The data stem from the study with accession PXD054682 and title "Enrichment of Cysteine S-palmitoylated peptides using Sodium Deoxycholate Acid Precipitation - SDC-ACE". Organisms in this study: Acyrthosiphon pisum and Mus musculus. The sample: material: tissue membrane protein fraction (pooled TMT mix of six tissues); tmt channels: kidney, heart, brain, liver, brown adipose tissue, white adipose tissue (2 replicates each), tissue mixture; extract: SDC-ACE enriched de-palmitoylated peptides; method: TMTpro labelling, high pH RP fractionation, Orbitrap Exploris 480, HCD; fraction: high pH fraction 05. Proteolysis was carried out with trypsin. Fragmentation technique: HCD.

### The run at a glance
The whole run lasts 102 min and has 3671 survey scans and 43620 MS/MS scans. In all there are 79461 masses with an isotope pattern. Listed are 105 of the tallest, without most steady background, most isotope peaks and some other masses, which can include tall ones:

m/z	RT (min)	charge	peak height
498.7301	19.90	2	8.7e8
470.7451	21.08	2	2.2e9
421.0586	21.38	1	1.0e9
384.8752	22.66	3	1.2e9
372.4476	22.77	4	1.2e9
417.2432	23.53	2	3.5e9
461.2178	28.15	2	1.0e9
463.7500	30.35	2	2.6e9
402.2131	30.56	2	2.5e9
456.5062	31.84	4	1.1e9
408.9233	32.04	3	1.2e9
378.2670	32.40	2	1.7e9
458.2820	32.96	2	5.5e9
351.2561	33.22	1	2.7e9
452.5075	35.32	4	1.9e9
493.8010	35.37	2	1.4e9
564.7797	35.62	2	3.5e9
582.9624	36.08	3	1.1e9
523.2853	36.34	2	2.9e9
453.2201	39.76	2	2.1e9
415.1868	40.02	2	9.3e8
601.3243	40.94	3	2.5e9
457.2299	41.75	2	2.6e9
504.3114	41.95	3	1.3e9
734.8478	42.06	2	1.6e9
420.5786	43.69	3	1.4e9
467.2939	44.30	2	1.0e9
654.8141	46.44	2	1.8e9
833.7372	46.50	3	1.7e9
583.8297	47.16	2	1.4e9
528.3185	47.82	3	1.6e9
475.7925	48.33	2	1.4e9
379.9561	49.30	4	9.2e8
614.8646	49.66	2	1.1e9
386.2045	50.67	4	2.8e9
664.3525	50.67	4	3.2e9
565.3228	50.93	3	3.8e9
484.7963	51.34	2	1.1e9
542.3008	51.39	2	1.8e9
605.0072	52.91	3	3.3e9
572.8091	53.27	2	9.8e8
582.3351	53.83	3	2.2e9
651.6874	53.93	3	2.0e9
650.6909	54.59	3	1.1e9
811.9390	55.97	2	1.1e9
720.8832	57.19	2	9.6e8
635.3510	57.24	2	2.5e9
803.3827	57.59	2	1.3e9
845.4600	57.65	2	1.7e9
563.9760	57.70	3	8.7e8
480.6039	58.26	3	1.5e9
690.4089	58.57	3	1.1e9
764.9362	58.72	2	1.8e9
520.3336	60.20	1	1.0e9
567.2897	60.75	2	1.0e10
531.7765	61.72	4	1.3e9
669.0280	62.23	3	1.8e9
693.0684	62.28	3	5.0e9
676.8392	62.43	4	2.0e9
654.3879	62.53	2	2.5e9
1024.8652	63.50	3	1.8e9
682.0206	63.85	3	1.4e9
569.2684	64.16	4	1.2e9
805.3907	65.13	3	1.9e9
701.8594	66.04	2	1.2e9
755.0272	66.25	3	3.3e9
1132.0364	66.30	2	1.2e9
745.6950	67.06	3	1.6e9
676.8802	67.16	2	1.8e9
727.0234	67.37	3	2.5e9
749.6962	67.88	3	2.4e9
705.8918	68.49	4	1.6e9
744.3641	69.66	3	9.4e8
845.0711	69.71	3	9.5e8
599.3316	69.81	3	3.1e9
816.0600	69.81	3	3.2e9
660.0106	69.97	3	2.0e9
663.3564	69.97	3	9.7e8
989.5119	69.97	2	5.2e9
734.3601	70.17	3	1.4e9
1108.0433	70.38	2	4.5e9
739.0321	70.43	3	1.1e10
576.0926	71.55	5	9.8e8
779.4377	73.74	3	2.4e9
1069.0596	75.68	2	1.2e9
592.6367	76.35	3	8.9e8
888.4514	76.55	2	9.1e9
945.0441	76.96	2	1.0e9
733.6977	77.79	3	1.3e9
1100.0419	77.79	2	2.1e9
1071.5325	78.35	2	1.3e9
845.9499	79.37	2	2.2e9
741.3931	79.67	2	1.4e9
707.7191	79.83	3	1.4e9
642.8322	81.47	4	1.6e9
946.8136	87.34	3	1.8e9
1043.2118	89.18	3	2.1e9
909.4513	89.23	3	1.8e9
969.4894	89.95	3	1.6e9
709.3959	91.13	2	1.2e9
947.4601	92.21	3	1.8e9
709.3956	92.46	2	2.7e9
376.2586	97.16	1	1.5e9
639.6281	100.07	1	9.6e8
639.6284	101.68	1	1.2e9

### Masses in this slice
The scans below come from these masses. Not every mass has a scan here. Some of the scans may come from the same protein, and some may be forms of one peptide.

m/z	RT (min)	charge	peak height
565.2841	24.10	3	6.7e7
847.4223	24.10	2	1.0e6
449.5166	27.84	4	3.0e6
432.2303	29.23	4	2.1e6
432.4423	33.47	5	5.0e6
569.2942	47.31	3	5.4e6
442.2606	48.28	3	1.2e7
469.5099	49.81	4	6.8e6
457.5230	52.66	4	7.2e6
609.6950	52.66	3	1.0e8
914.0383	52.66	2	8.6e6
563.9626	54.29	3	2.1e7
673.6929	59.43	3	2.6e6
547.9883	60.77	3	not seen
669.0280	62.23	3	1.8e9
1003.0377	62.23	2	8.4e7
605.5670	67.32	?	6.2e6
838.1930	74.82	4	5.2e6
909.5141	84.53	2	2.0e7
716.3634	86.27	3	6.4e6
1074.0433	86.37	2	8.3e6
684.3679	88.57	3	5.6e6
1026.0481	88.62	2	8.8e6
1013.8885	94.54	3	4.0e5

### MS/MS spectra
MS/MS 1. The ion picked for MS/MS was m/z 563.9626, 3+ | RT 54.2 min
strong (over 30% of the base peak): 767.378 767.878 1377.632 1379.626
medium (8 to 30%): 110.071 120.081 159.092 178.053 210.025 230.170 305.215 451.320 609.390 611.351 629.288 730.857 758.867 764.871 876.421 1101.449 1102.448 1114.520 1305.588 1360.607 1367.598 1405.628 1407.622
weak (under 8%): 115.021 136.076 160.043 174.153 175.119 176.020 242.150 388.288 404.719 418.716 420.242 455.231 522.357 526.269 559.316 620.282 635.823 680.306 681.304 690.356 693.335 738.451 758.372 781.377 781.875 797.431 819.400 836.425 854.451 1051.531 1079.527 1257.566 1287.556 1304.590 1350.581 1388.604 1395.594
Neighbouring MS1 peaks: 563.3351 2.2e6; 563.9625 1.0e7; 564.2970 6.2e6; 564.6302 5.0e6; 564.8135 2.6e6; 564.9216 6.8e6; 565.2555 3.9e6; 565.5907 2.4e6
Shortlist:
1. [TMTpro]-DRMEGWC[Carbamidomethyl]K[TMTpro]	very high
Fragment annotation: 159.092: immonium W, 305.215: intact tag, 418.716: b4++, 420.242: b1, 451.320: y1, 559.316: b2-NH3, 611.351: y2, 620.282: b7++, 635.823: y7++, 690.356: b3-NH3, 797.431: y3, 819.400: b4-NH3, 836.425: b4, 854.451: y4, 876.421: b5-NH3, 1051.531: a6, 1079.527: b6

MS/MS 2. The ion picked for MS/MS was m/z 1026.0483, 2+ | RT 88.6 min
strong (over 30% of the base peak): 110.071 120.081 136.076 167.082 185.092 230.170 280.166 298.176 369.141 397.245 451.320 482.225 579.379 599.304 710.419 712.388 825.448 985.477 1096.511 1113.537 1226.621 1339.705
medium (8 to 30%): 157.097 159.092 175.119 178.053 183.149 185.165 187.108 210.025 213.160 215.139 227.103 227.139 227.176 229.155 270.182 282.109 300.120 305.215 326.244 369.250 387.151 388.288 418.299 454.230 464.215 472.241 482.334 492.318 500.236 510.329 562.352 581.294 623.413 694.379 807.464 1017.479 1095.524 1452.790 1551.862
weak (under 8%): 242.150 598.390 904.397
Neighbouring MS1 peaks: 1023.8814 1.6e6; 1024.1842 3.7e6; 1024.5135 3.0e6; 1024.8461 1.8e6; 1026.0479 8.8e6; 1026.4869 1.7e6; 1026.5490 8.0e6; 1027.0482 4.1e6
Shortlist:
1. SDPSIVLLLQC[Carbamidomethyl]DMQK[TMTpro]	very high
Fragment annotation: 157.097: int(PS-CO), 167.082: int(PS-H2O), 185.092: int(PS), 185.165: int(IV-CO), 213.160: int(IV), 227.176: int(LL), 242.150: int(LQ), 280.166: int(PSI-H2O), 282.109: b3-H2O, 298.176: int(PSI), 300.120: b3, 305.215: intact tag, 326.244: int(IVL), 369.141: b4-H2O, 387.151: b4, 397.245: int(PSIV), 451.320: y1, 472.241: a5, 482.225: b5-H2O, 500.236: b5, 510.329: int(PSIVL), 562.352: y2-NH3, 579.379: y2, 581.294: b6-H2O, 599.304: b6, 623.413: int(PSIVLL), 694.379: b7-H2O, 710.419: y3, 712.388: b7, 807.464: b8-H2O, 825.448: y4, 985.477: y5, 1095.524: y6-H2O, 1096.511: y6-NH3, 1113.537: y6, 1339.705: y8, 1452.790: y9, 1551.862: y10

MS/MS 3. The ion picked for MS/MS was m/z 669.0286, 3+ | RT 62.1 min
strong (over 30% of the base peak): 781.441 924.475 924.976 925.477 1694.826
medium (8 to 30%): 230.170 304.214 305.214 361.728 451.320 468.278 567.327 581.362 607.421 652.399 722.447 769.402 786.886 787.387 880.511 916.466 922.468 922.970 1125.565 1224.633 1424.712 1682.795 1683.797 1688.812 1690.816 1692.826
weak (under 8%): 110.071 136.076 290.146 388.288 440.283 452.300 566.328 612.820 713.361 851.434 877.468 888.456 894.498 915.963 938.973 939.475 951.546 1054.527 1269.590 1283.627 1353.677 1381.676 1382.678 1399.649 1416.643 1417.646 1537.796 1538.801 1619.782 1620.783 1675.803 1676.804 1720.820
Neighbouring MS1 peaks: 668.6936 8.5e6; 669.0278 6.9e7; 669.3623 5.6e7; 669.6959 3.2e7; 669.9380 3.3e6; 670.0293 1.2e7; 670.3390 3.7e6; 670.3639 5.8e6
Shortlist:
1. [TMTpro]-YLAEVAC[Carbamidomethyl]GDDRK[TMTpro]	very high
Fragment annotation: 136.076: immonium Y, 304.214: y2++, 305.214: intact tag, 361.728: y3++, 440.283: a1, 451.320: y1, 468.278: b1, 581.362: b2, 607.421: y2, 612.820: y8++, 652.399: b3, 722.447: y3, 769.402: y11++, 781.441: b4, 877.468: y5-NH3, 880.511: b5, 894.498: y5, 951.546: b6, 1054.527: y6, 1125.565: y7, 1224.633: y8, 1283.627: b9, 1353.677: y9, 1424.712: y10, 1537.796: y11, 1538.801: y11 13C

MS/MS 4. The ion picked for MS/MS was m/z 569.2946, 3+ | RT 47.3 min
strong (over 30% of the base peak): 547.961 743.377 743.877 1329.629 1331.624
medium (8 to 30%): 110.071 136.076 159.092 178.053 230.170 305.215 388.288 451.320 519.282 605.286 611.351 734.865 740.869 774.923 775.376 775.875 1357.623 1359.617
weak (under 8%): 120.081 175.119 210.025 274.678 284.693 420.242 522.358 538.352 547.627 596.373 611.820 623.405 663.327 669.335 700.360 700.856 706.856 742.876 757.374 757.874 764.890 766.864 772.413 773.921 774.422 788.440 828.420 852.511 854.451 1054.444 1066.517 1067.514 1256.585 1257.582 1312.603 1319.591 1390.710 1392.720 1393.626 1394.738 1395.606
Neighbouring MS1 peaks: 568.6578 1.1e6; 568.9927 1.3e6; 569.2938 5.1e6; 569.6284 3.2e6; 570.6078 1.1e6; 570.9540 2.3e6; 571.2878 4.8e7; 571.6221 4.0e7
Against scan 1, the neutral mass is about 16.00 Da heavier. Shared peaks include that scan's b1, y1, y2 and y4.
Shortlist:
1. [TMTpro]-DRM[Oxidation]EGWC[Carbamidomethyl]K[TMTpro]	high
Fragment annotation: 159.092: immonium W, 305.215: intact tag, 420.242: b1, 451.320: y1, 547.961: parent-CH4SO+++, 611.351: y2, 854.451: y4

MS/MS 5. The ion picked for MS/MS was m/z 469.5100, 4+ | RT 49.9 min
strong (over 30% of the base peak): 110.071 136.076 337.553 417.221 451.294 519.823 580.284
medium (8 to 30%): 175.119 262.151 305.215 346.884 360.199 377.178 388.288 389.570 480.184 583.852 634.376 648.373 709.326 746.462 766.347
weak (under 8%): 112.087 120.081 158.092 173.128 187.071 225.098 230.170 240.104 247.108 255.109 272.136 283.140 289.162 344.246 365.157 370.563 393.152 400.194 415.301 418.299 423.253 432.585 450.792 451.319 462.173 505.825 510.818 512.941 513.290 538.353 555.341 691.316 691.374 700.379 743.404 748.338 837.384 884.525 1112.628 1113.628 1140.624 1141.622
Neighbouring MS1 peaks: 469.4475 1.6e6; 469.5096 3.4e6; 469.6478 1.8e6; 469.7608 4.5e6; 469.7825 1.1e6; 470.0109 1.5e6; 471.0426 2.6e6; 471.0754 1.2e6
Shortlist:
1. [TMTpro]-IIRVDHAGEYGANR	very high
Fragment annotation: 110.071: immonium H, 112.087: immonium R-NH3, 136.076: immonium Y, 158.092: y1-NH3, 175.119: y1, 187.071: int(GE), 272.136: y2-NH3, 289.162: y2, 305.215: intact tag, 344.246: b3++, 346.884: b6+++, 360.199: y3, 370.563: b7+++, 389.570: b8+++, 400.194: y4-NH3, 417.221: y4, 418.299: b1, 432.585: b9+++, 451.294: b5++, 510.818: b6-H2O++, 519.823: b6++, 555.341: b7++, 580.284: y5, 583.852: b8++, 648.373: b9++, 691.316: y6-H2O, 709.326: y6, 748.338: y7-H2O, 766.347: y7, 837.384: y8

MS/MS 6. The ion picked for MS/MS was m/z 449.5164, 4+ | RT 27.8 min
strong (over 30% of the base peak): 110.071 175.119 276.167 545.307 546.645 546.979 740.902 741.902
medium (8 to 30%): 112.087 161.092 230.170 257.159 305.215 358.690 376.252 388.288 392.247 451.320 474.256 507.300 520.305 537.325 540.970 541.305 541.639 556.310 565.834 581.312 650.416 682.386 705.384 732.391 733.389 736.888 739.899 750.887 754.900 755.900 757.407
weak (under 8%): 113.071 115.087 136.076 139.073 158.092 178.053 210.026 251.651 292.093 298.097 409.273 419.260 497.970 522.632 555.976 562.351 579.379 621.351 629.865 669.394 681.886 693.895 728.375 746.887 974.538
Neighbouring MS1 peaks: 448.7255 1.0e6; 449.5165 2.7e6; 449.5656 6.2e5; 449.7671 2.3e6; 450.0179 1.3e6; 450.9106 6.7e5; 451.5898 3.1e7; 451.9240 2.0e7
Shortlist:
1. [TMTpro]-SQQGPRK[TMTpro]ETR	very high
Fragment annotation: 112.087: immonium R-NH3, 158.092: y1-NH3, 175.119: y1, 276.167: y2, 305.215: intact tag, 392.247: b1, 419.260: y4++, 507.300: b8+++, 520.305: b2, 537.325: y6-NH3++, 565.834: y7-NH3++, 629.865: y8-NH3++, 693.895: y9-NH3++, 705.384: b4

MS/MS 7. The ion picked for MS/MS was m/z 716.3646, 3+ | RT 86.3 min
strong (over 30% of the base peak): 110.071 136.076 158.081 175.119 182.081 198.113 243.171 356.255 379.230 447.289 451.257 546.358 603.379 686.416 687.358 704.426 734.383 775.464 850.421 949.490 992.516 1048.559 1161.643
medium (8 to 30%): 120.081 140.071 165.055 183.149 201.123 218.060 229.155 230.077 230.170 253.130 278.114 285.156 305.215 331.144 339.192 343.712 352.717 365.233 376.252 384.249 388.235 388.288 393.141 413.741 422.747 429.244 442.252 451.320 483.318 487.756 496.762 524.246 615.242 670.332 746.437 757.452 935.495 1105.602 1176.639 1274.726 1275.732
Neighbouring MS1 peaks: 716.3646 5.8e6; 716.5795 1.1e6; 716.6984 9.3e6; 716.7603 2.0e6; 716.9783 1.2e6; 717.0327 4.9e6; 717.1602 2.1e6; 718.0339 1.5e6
Shortlist:
1. [TMTpro]-AAVGTAC[Carbamidomethyl]GLALGNYNDLY	very high
Fragment annotation: 136.076: immonium Y, 182.081: y1, 285.156: int(LGN), 305.215: intact tag, 331.144: int(C[Carbamidomethyl]GL), 376.252: b1, 393.141: int(YND), 447.289: b2, 546.358: b3, 603.379: b4, 686.416: b5-H2O, 704.426: b5, 757.452: b6-H2O, 775.464: b6, 935.495: b7, 992.516: b8, 1105.602: b9, 1176.639: b10

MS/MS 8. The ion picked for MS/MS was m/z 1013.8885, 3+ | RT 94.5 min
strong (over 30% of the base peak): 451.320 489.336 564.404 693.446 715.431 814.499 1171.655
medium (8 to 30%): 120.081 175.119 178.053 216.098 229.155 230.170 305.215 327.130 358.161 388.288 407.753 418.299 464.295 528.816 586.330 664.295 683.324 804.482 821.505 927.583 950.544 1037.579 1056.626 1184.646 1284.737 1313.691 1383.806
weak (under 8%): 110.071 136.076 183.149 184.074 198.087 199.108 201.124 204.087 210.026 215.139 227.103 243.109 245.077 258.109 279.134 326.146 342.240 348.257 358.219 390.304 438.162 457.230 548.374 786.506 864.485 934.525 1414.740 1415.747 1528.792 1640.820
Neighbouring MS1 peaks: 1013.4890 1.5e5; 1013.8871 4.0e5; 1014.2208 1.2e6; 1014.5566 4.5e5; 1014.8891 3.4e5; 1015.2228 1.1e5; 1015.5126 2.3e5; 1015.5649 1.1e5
Shortlist:
1. [TMTpro]-LAPEVLEDLVQNTEFSEQELK[TMTpro]	very high
Fragment annotation: 120.081: immonium F, 198.087: int(NT-H2O), 199.108: int(PE-CO), 216.098: int(NT), 227.103: int(PE), 243.109: int(QN), 245.077: int(ED), 258.109: int(EQ), 305.215: intact tag, 358.161: int(LED), 390.304: a1, 418.299: b1, 451.320: y1, 457.230: int(VLED), 489.336: b2, 564.404: y2, 683.324: int(PEVLED), 693.446: y3, 715.431: b4, 786.506: a5, 804.482: y4-NH3, 814.499: b5, 821.505: y4, 927.583: b6, 950.544: y5, 1037.579: y6, 1056.626: b7, 1171.655: b8, 1184.646: y7, 1284.737: b9, 1313.691: y8, 1383.806: b10, 1414.740: y9, 1415.747: y9 13C, 1528.792: y10

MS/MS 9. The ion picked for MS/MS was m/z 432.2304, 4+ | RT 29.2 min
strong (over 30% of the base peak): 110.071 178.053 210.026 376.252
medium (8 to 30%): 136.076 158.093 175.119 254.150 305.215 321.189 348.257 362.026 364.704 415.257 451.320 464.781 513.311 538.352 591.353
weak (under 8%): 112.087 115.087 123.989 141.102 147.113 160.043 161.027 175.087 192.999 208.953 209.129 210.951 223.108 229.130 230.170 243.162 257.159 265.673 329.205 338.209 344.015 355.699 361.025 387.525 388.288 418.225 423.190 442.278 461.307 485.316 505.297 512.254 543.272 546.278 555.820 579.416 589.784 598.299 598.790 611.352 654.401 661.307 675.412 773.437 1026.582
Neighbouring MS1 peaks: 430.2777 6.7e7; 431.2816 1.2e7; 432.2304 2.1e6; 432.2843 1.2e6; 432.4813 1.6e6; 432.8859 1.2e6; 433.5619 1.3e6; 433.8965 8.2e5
Shortlist:
1. [TMTpro]-AHQSYC[Carbamidomethyl]HSK[TMTpro]	very high
Fragment annotation: 110.071: immonium H, 136.076: immonium Y, 257.159: b2++, 305.215: intact tag, 321.189: b3++, 329.205: y3-H2O++, 338.209: y3++, 348.257: a1, 355.699: b4-H2O++, 364.704: b4++, 376.252: b1, 418.225: y4++, 451.320: y1, 485.316: a2, 513.311: b2, 538.352: y2, 543.272: y6++, 598.299: y7-H2O++, 598.790: y7-NH3++, 675.412: y3

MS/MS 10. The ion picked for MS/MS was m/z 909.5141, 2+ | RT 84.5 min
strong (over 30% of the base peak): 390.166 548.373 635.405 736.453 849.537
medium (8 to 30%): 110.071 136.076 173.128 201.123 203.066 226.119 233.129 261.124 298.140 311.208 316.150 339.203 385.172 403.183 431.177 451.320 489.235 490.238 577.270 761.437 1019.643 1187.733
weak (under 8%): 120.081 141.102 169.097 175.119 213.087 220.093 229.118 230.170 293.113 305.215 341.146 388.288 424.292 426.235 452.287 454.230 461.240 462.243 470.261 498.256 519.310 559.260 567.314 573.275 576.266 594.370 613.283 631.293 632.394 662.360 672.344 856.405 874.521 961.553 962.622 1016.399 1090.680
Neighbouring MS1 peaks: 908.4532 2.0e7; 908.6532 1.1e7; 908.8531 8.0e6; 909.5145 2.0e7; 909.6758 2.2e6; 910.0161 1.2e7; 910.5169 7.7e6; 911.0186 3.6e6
Shortlist:
1. SLDSLDPAGLLTSPK[TMTpro]	very high
Fragment annotation: 141.102: int(PA-CO), 169.097: int(PA), 173.128: a2, 201.123: b2, 203.066: int(DS), 213.087: int(DP), 226.119: int(PAG), 229.118: int(LD), 298.140: b3-H2O, 305.215: intact tag, 316.150: b3, 339.203: int(PAGL), 341.146: int(DPAG), 385.172: b4-H2O, 403.183: b4, 431.177: int(DSLD), 451.320: y1, 452.287: int(PAGLL), 498.256: b5-H2O, 548.373: y2, 594.370: y9++, 613.283: b6-H2O, 631.293: b6, 635.405: y3, 736.453: y4, 849.537: y5, 856.405: b9, 962.622: y6, 1019.643: y7, 1090.680: y8, 1187.733: y9

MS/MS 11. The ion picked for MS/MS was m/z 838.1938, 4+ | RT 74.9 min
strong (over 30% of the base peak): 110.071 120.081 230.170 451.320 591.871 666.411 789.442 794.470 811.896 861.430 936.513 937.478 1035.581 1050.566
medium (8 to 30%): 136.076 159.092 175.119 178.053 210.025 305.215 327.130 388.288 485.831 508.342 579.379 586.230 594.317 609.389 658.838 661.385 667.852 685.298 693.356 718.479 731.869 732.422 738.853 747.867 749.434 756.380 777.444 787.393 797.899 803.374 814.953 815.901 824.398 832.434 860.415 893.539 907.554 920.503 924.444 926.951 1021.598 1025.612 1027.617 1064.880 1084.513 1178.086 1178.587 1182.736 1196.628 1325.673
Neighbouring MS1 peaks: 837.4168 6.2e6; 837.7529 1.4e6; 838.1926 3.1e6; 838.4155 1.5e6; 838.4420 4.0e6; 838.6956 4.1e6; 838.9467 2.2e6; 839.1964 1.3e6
Shortlist:
1. [TMTpro]-LEREEIMEC[Carbamidomethyl]QVMWEPDSK[TMTpro]K[TMTpro]	high
Fragment annotation: 159.092: immonium W, 305.215: intact tag, 451.320: y1, 485.831: y3++, 591.871: y5++, 667.852: b8++, 732.422: int(PDSK[TMTpro]), 747.867: b9++, 749.434: y7++, 811.896: b10++, 814.953: y8++, 861.430: b11++, 926.951: b12++, 1084.513: b14++, 1182.736: y5
Further peaks fit a co-eluting peptide: [TMTpro]-VC[Carbamidomethyl]EMLLHEC[Carbamidomethyl]ELQSQK[TMTpro]/3 at m/z 838.10, with 579.379: y2, 666.411: y3, 693.356: b3, 794.470: y4, 824.398: b4, 907.554: y5, 937.478: b5, 1050.566: b6, 1196.628: y7, 1325.673: y8

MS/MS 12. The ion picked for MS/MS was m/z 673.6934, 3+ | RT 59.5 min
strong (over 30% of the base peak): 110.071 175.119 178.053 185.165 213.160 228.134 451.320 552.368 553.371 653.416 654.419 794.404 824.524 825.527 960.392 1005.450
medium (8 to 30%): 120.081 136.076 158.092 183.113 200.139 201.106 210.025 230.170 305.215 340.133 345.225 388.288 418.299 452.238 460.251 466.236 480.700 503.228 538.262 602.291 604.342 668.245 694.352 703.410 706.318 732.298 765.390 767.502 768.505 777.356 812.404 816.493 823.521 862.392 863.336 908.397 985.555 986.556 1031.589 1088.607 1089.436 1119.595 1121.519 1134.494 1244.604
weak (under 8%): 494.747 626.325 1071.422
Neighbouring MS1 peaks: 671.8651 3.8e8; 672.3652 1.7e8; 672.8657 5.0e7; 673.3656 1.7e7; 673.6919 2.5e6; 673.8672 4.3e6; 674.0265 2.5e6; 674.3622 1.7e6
Shortlist:
1. [TMTpro]-LC[Carbamidomethyl]TDHGSQLVTITNR	very high
Fragment annotation: 110.071: immonium H, 158.092: y1-NH3, 175.119: y1, 305.215: intact tag, 418.299: b1, 466.236: b5++, 494.747: b6++, 538.262: b7++, 602.291: b8++, 604.342: y5, 703.410: y6, 794.404: b4, 816.493: y7, 1031.589: y9, 1088.607: y10

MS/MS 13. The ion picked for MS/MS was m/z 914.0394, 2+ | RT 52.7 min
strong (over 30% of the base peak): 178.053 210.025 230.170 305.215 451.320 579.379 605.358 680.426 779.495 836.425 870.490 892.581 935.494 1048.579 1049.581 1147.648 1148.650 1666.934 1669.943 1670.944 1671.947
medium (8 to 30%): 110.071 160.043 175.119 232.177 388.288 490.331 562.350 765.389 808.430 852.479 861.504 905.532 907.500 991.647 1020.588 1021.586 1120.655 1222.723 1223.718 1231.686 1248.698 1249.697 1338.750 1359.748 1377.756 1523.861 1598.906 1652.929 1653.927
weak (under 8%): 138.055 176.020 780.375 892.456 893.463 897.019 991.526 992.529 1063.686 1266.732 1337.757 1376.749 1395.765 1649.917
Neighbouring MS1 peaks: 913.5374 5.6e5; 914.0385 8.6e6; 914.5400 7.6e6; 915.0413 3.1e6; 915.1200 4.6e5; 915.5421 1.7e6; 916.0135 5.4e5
Shortlist:
1. GK[TMTpro]DC[Carbamidomethyl]AVIVTQK[TMTpro]	very high
Fragment annotation: 305.215: intact tag, 451.320: y1, 490.331: b2, 562.350: y2-NH3, 579.379: y2, 605.358: b3, 680.426: y3, 765.389: b4, 779.495: y4, 808.430: a5, 836.425: b5, 892.581: y5, 905.532: parent-NH3++, 907.500: a6, 935.494: b6, 991.647: y6, 1020.588: a7, 1021.586: a7 13C, 1048.579: b7, 1049.581: b7 13C, 1147.648: b8, 1222.723: y8, 1248.698: b9, 1376.749: b10

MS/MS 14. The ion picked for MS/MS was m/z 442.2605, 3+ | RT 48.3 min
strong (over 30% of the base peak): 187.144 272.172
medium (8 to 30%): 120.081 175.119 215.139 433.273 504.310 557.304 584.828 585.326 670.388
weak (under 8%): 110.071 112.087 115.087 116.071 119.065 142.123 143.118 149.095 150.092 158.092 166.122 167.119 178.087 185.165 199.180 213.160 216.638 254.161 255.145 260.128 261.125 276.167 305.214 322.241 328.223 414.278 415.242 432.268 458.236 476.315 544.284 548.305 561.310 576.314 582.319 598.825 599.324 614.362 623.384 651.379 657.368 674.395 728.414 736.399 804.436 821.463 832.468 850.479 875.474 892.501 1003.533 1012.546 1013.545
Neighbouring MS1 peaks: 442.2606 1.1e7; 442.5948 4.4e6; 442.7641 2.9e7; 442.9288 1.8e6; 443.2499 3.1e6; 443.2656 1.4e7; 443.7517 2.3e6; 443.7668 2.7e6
Shortlist:
1. [TMTpro]-QAFLETRR	very high
Fragment annotation: 112.087: immonium R-NH3, 120.081: immonium F, 158.092: y1-NH3, 175.119: y1, 216.638: y3++, 305.214: intact tag, 415.242: y3-NH3, 432.268: y3, 433.273: b1, 476.315: a2, 504.310: b2, 544.284: y4-NH3, 561.310: y4, 623.384: a3, 651.379: b3, 657.368: y5-NH3, 674.395: y5, 804.436: y6-NH3, 821.463: y6, 875.474: y7-NH3, 892.501: y7

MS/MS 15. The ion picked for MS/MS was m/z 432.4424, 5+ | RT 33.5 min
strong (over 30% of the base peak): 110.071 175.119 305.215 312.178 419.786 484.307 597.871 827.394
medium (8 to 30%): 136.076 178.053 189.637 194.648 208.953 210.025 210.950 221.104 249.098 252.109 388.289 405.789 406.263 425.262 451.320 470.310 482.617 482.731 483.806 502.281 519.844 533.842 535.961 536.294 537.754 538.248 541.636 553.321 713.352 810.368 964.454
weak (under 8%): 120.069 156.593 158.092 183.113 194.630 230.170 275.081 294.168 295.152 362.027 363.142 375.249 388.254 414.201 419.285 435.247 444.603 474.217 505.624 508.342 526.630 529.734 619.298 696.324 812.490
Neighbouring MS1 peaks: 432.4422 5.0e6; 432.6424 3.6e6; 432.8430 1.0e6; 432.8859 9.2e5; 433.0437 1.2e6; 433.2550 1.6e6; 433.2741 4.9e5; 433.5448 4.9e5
Shortlist:
1. [TMTpro]-TK[TMTpro]EVQHNC[Carbamidomethyl]QLHR	very high
Fragment annotation: 110.071: immonium H, 156.593: y2++, 158.092: y1-NH3, 175.119: y1, 252.109: int(HN), 275.081: int(NC[Carbamidomethyl]), 294.168: y2-H2O, 295.152: y2-NH3, 305.215: intact tag, 312.178: y2, 406.263: b1, 414.201: y6++, 419.786: b2++, 425.262: y3, 444.603: b6+++, 474.217: y7-NH3++, 482.617: b7+++, 482.731: y7++, 484.307: b3++, 533.842: b4++, 535.961: b8+++, 536.294: y4-NH3, 538.248: y8-NH3++, 553.321: y4, 597.871: b5++, 696.324: y5-NH3, 713.352: y5, 810.368: y6-NH3, 827.394: y6, 964.454: y7

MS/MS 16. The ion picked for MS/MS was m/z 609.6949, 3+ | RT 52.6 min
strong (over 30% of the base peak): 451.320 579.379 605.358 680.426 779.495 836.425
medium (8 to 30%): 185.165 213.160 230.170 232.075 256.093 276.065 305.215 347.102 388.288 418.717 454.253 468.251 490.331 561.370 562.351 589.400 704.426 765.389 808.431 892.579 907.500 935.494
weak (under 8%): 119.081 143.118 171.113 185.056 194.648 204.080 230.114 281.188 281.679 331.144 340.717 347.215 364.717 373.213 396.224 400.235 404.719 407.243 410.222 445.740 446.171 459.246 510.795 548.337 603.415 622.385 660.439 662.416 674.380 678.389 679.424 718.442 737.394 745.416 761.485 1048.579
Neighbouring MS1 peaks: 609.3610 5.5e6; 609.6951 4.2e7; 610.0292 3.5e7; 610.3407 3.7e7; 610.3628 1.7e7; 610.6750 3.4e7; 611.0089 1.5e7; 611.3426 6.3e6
The same neutral mass as scan 13, at another charge and at about the same time. The peaks in common include that scan's b5, b6, b7, y1, y2, y3, y4 and y5.
Shortlist:
1. GK[TMTpro]DC[Carbamidomethyl]AVIVTQK[TMTpro]	very high
Fragment annotation: 143.118: int(AV-CO), 171.113: int(AV), 185.165: int(VI-CO), 204.080: int(C[Carbamidomethyl]A-CO), 213.160: int(VI), 230.114: int(TQ), 232.075: int(C[Carbamidomethyl]A), 276.065: int(DC[Carbamidomethyl]), 281.679: y2-NH3++, 305.215: intact tag, 331.144: int(C[Carbamidomethyl]AV), 340.717: y3++, 347.102: int(DC[Carbamidomethyl]A), 418.717: b5++, 446.171: int(DC[Carbamidomethyl]AV), 451.320: y1, 459.246: b6-H2O++, 468.251: b6++, 490.331: b2, 548.337: int(K[TMTpro]D), 561.370: y2-H2O, 562.351: y2-NH3, 579.379: y2, 605.358: b3, 662.416: y3-H2O, 680.426: y3, 737.394: a4, 761.485: y4-H2O, 765.389: b4, 779.495: y4, 808.431: a5, 836.425: b5, 892.579: y5, 907.500: a6, 935.494: b6, 1048.579: b7

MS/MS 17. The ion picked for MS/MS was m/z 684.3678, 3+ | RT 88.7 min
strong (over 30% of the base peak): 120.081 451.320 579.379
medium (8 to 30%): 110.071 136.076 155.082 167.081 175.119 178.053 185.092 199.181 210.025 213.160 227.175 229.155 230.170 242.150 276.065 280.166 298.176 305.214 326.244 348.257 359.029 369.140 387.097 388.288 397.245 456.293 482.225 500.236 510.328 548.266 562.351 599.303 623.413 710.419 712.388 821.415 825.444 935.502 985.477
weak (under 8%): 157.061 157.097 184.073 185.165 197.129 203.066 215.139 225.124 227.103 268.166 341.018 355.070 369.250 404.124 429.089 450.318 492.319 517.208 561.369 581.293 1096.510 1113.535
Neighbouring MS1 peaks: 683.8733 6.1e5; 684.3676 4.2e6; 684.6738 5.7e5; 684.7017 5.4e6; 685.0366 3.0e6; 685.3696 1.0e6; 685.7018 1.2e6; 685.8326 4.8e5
Same neutral mass as scan 2, in a different charge state and at about the same time. Shared peaks include that scan's b6, b7, y1, y2, y3, y4, y5 and y6.
Shortlist:
1. SDPSIVLLLQC[Carbamidomethyl]DMQK[TMTpro]	very high
Fragment annotation: 203.066: b2, 280.166: int(PSI-H2O), 298.176: int(PSI), 305.214: intact tag, 326.244: int(IVL), 369.140: b4-H2O, 397.245: int(PSIV), 404.124: int(QC[Carbamidomethyl]D), 451.320: y1, 482.225: b5-H2O, 500.236: b5, 510.328: int(PSIVL), 517.208: int(LQC[Carbamidomethyl]D), 548.266: y6-H2O++, 561.369: y2-H2O, 562.351: y2-NH3, 579.379: y2, 581.293: b6-H2O, 599.303: b6, 623.413: int(PSIVLL), 710.419: y3, 712.388: b7, 825.444: y4, 985.477: y5, 1096.510: y6-NH3, 1113.535: y6

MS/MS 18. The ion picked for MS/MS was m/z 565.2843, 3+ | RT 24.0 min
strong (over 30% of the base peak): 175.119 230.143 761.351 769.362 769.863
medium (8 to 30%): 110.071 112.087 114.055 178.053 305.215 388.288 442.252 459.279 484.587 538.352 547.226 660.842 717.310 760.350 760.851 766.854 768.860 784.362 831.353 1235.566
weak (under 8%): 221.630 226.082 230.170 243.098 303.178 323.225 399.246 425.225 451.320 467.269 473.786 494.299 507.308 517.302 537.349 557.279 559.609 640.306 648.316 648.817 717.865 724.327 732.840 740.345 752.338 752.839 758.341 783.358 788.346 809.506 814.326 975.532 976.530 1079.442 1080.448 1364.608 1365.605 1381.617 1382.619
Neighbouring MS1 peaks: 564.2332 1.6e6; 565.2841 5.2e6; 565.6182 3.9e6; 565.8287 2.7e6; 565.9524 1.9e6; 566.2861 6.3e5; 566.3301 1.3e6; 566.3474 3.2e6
Shortlist:
1. [Acetyl]-AENGK[TMTpro]NC[Carbamidomethyl]DQRR	high
Fragment annotation: 112.087: immonium R-NH3, 114.055: b1, 175.119: y1, 221.630: y3-NH3++, 230.143: y3++, 243.098: b2, 305.215: intact tag, 442.252: y3-NH3, 459.279: y3, 484.587: y9+++, 557.279: y4-NH3, 559.609: parent-NH3+++, 660.842: y8-NH3++, 717.310: y5-NH3, 717.865: y9-NH3++, 831.353: y6-NH3, 1235.566: b8

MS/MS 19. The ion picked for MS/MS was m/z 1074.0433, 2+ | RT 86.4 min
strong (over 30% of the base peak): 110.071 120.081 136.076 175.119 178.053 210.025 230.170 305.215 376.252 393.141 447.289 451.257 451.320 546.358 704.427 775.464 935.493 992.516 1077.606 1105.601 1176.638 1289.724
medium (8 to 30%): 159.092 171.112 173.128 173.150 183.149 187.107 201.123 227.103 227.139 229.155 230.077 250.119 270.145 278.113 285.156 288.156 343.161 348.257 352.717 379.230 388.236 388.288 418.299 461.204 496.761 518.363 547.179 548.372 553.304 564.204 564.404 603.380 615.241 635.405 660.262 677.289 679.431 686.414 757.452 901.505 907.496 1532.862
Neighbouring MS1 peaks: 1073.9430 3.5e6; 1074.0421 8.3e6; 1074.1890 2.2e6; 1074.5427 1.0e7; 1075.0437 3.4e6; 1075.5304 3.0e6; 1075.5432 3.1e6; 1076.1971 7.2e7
Same neutral mass as scan 7, in a different charge state and at about the same time. Recurring here: that scan's b3, b4, b5, b6, b7, b8, b9 and b10.
Shortlist:
1. [TMTpro]-AAVGTAC[Carbamidomethyl]GLALGNYNDLY	very high
Fragment annotation: 136.076: immonium Y, 171.112: int(AV), 230.077: int(ND), 250.119: int(NY-CO), 278.113: int(NY), 285.156: int(LGN), 305.215: intact tag, 343.161: int(NDL), 348.257: a1, 376.252: b1, 393.141: int(YND), 447.289: b2, 518.363: a3, 546.358: b3, 603.380: b4, 686.414: b5-H2O, 704.427: b5, 757.452: b6-H2O, 775.464: b6, 907.496: a7, 935.493: b7, 992.516: b8, 1077.606: a9, 1105.601: b9, 1176.638: b10, 1289.724: b11

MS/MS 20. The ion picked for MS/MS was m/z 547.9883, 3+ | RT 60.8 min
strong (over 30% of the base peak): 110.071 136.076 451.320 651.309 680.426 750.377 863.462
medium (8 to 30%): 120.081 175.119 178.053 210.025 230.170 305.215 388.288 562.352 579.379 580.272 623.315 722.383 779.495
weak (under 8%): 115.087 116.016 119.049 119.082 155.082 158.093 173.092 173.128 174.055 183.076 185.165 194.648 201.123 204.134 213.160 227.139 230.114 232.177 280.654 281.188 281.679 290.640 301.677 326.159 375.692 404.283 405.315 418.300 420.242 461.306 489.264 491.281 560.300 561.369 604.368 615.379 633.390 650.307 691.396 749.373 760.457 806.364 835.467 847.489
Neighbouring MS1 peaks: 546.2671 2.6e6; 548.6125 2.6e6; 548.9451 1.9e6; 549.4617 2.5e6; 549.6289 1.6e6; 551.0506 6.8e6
Against scan 16, the neutral mass is about 185.12 Da lighter. Shared peaks include that scan's y1, y2, y3 and y4. Moved by the same mass: that scan's b3 to 420.242 (b1 here), b4 to 580.272 (b2 here), b5 to 651.309 (b3 here), b6 to 750.377 (b4 here), b7 to 863.462 (b5 here).
Shortlist:
1. [TMTpro]-DC[Carbamidomethyl]AVIVTQK[TMTpro]	very high
Fragment annotation: 173.128: int(VT-CO), 185.165: int(VI-CO), 201.123: int(VT), 213.160: int(VI), 230.114: int(TQ), 281.679: y2-NH3++, 305.215: intact tag, 420.242: b1, 451.320: y1, 561.369: y2-H2O, 562.352: y2-NH3, 579.379: y2, 580.272: b2, 623.315: a3, 651.309: b3, 680.426: y3, 722.383: a4, 750.377: b4, 779.495: y4, 835.467: a5, 863.462: b5

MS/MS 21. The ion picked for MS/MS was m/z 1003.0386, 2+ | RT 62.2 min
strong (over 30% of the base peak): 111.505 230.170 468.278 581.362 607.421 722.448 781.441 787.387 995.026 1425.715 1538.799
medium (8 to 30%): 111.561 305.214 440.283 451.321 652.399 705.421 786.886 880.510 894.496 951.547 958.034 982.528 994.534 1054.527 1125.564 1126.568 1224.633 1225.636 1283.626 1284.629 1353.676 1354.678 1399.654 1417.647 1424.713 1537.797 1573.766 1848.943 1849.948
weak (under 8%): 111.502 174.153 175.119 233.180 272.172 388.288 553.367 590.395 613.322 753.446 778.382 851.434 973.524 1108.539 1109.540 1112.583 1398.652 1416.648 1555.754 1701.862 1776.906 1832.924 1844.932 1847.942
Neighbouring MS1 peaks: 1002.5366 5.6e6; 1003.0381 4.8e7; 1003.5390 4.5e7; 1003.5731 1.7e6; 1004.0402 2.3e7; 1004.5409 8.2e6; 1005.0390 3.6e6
The same neutral mass as scan 3, in a different charge state and at about the same time. Recurring here: scan 3's y3, y5, y6, y7, y8, y9, y10 and y11.
Shortlist:
1. [TMTpro]-YLAEVAC[Carbamidomethyl]GDDRK[TMTpro]	very high
Fragment annotation: 305.214: intact tag, 440.283: a1, 451.321: y1, 468.278: b1, 553.367: a2, 581.362: b2, 590.395: y2-NH3, 607.421: y2, 652.399: b3, 705.421: y3-NH3, 722.448: y3, 753.446: a4, 781.441: b4, 880.510: b5, 894.496: y5, 951.547: b6, 1054.527: y6, 1108.539: y7-NH3, 1109.540: y7-NH3 13C, 1125.564: y7, 1126.568: y7 13C, 1224.633: y8, 1225.636: y8 13C, 1283.626: b9, 1353.676: y9, 1398.652: b10, 1424.713: y10, 1537.797: y11

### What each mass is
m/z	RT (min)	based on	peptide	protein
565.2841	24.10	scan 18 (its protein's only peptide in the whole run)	[Acetyl]-AENGK[TMTpro]NC[Carbamidomethyl]DQRR	Vmp1 (rests on one peptide)
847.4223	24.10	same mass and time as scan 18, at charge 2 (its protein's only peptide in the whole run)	[Acetyl]-AENGK[TMTpro]NC[Carbamidomethyl]DQRR	Vmp1 (rests on one peptide)
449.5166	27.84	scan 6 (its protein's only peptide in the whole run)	[TMTpro]-SQQGPRK[TMTpro]ETR	Eif4g1 (rests on one peptide)
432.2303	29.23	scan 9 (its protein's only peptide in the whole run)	[TMTpro]-AHQSYC[Carbamidomethyl]HSK[TMTpro]	Ranbp9 (rests on one peptide)
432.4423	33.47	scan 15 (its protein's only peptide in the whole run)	[TMTpro]-TK[TMTpro]EVQHNC[Carbamidomethyl]QLHR	Gulp1 (rests on one peptide)
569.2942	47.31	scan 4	[TMTpro]-DRM[Oxidation]EGWC[Carbamidomethyl]K[TMTpro]	Dlgap1
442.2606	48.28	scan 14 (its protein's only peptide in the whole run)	[TMTpro]-QAFLETRR	Adcy8 (rests on one peptide)
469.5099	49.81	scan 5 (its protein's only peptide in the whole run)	[TMTpro]-IIRVDHAGEYGANR	Coq7 (rests on one peptide)
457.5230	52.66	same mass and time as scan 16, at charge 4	GK[TMTpro]DC[Carbamidomethyl]AVIVTQK[TMTpro]	Psma6
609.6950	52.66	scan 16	GK[TMTpro]DC[Carbamidomethyl]AVIVTQK[TMTpro]	Psma6
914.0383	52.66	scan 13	GK[TMTpro]DC[Carbamidomethyl]AVIVTQK[TMTpro]	Psma6
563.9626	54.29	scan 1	[TMTpro]-DRMEGWC[Carbamidomethyl]K[TMTpro]	Dlgap1
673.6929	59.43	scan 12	[TMTpro]-LC[Carbamidomethyl]TDHGSQLVTITNR	Mrc2
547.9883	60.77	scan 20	[TMTpro]-DC[Carbamidomethyl]AVIVTQK[TMTpro]	Psma6
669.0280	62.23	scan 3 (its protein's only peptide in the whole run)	[TMTpro]-YLAEVAC[Carbamidomethyl]GDDRK[TMTpro]	Ywhaq (rests on one peptide)
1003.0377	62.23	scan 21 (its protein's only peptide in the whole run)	[TMTpro]-YLAEVAC[Carbamidomethyl]GDDRK[TMTpro]	Ywhaq (rests on one peptide)
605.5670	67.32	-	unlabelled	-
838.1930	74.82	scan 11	[TMTpro]-LEREEIMEC[Carbamidomethyl]QVMWEPDSK[TMTpro]K[TMTpro]	Aacs
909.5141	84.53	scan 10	SLDSLDPAGLLTSPK[TMTpro]	Dlgap1
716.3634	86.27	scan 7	[TMTpro]-AAVGTAC[Carbamidomethyl]GLALGNYNDLY	Aacs
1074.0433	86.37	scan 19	[TMTpro]-AAVGTAC[Carbamidomethyl]GLALGNYNDLY	Aacs
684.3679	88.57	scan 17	SDPSIVLLLQC[Carbamidomethyl]DMQK[TMTpro]	Hpcal4
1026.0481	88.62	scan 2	SDPSIVLLLQC[Carbamidomethyl]DMQK[TMTpro]	Hpcal4
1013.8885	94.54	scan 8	[TMTpro]-LAPEVLEDLVQNTEFSEQELK[TMTpro]	Hpcal4

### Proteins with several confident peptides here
- Scans 1, 4 and 10: 2 peptides of Disks large-associated protein 1 (Dlgap1, Q9D415). These scans cover residues 425-439 and 820-827 of its 992 residues.
- Scans 2, 8 and 17: 2 peptides of Hippocalcin-like protein 4 (Hpcal4, Q8BGZ1). These scans cover residues 8-28 and 177-191 of its 191 residues.
- Scans 7, 11 and 19: 2 peptides of Acetoacetyl-CoA synthetase (Aacs, Q9D2R0). These scans cover residues 7-25 and 34-51 of its 672 residues.
- Scans 13, 16 and 20: 2 peptides of Proteasome subunit alpha type-6 (Psma6, Q9QUM9). These scans cover residues 44-54 of its 246 residues.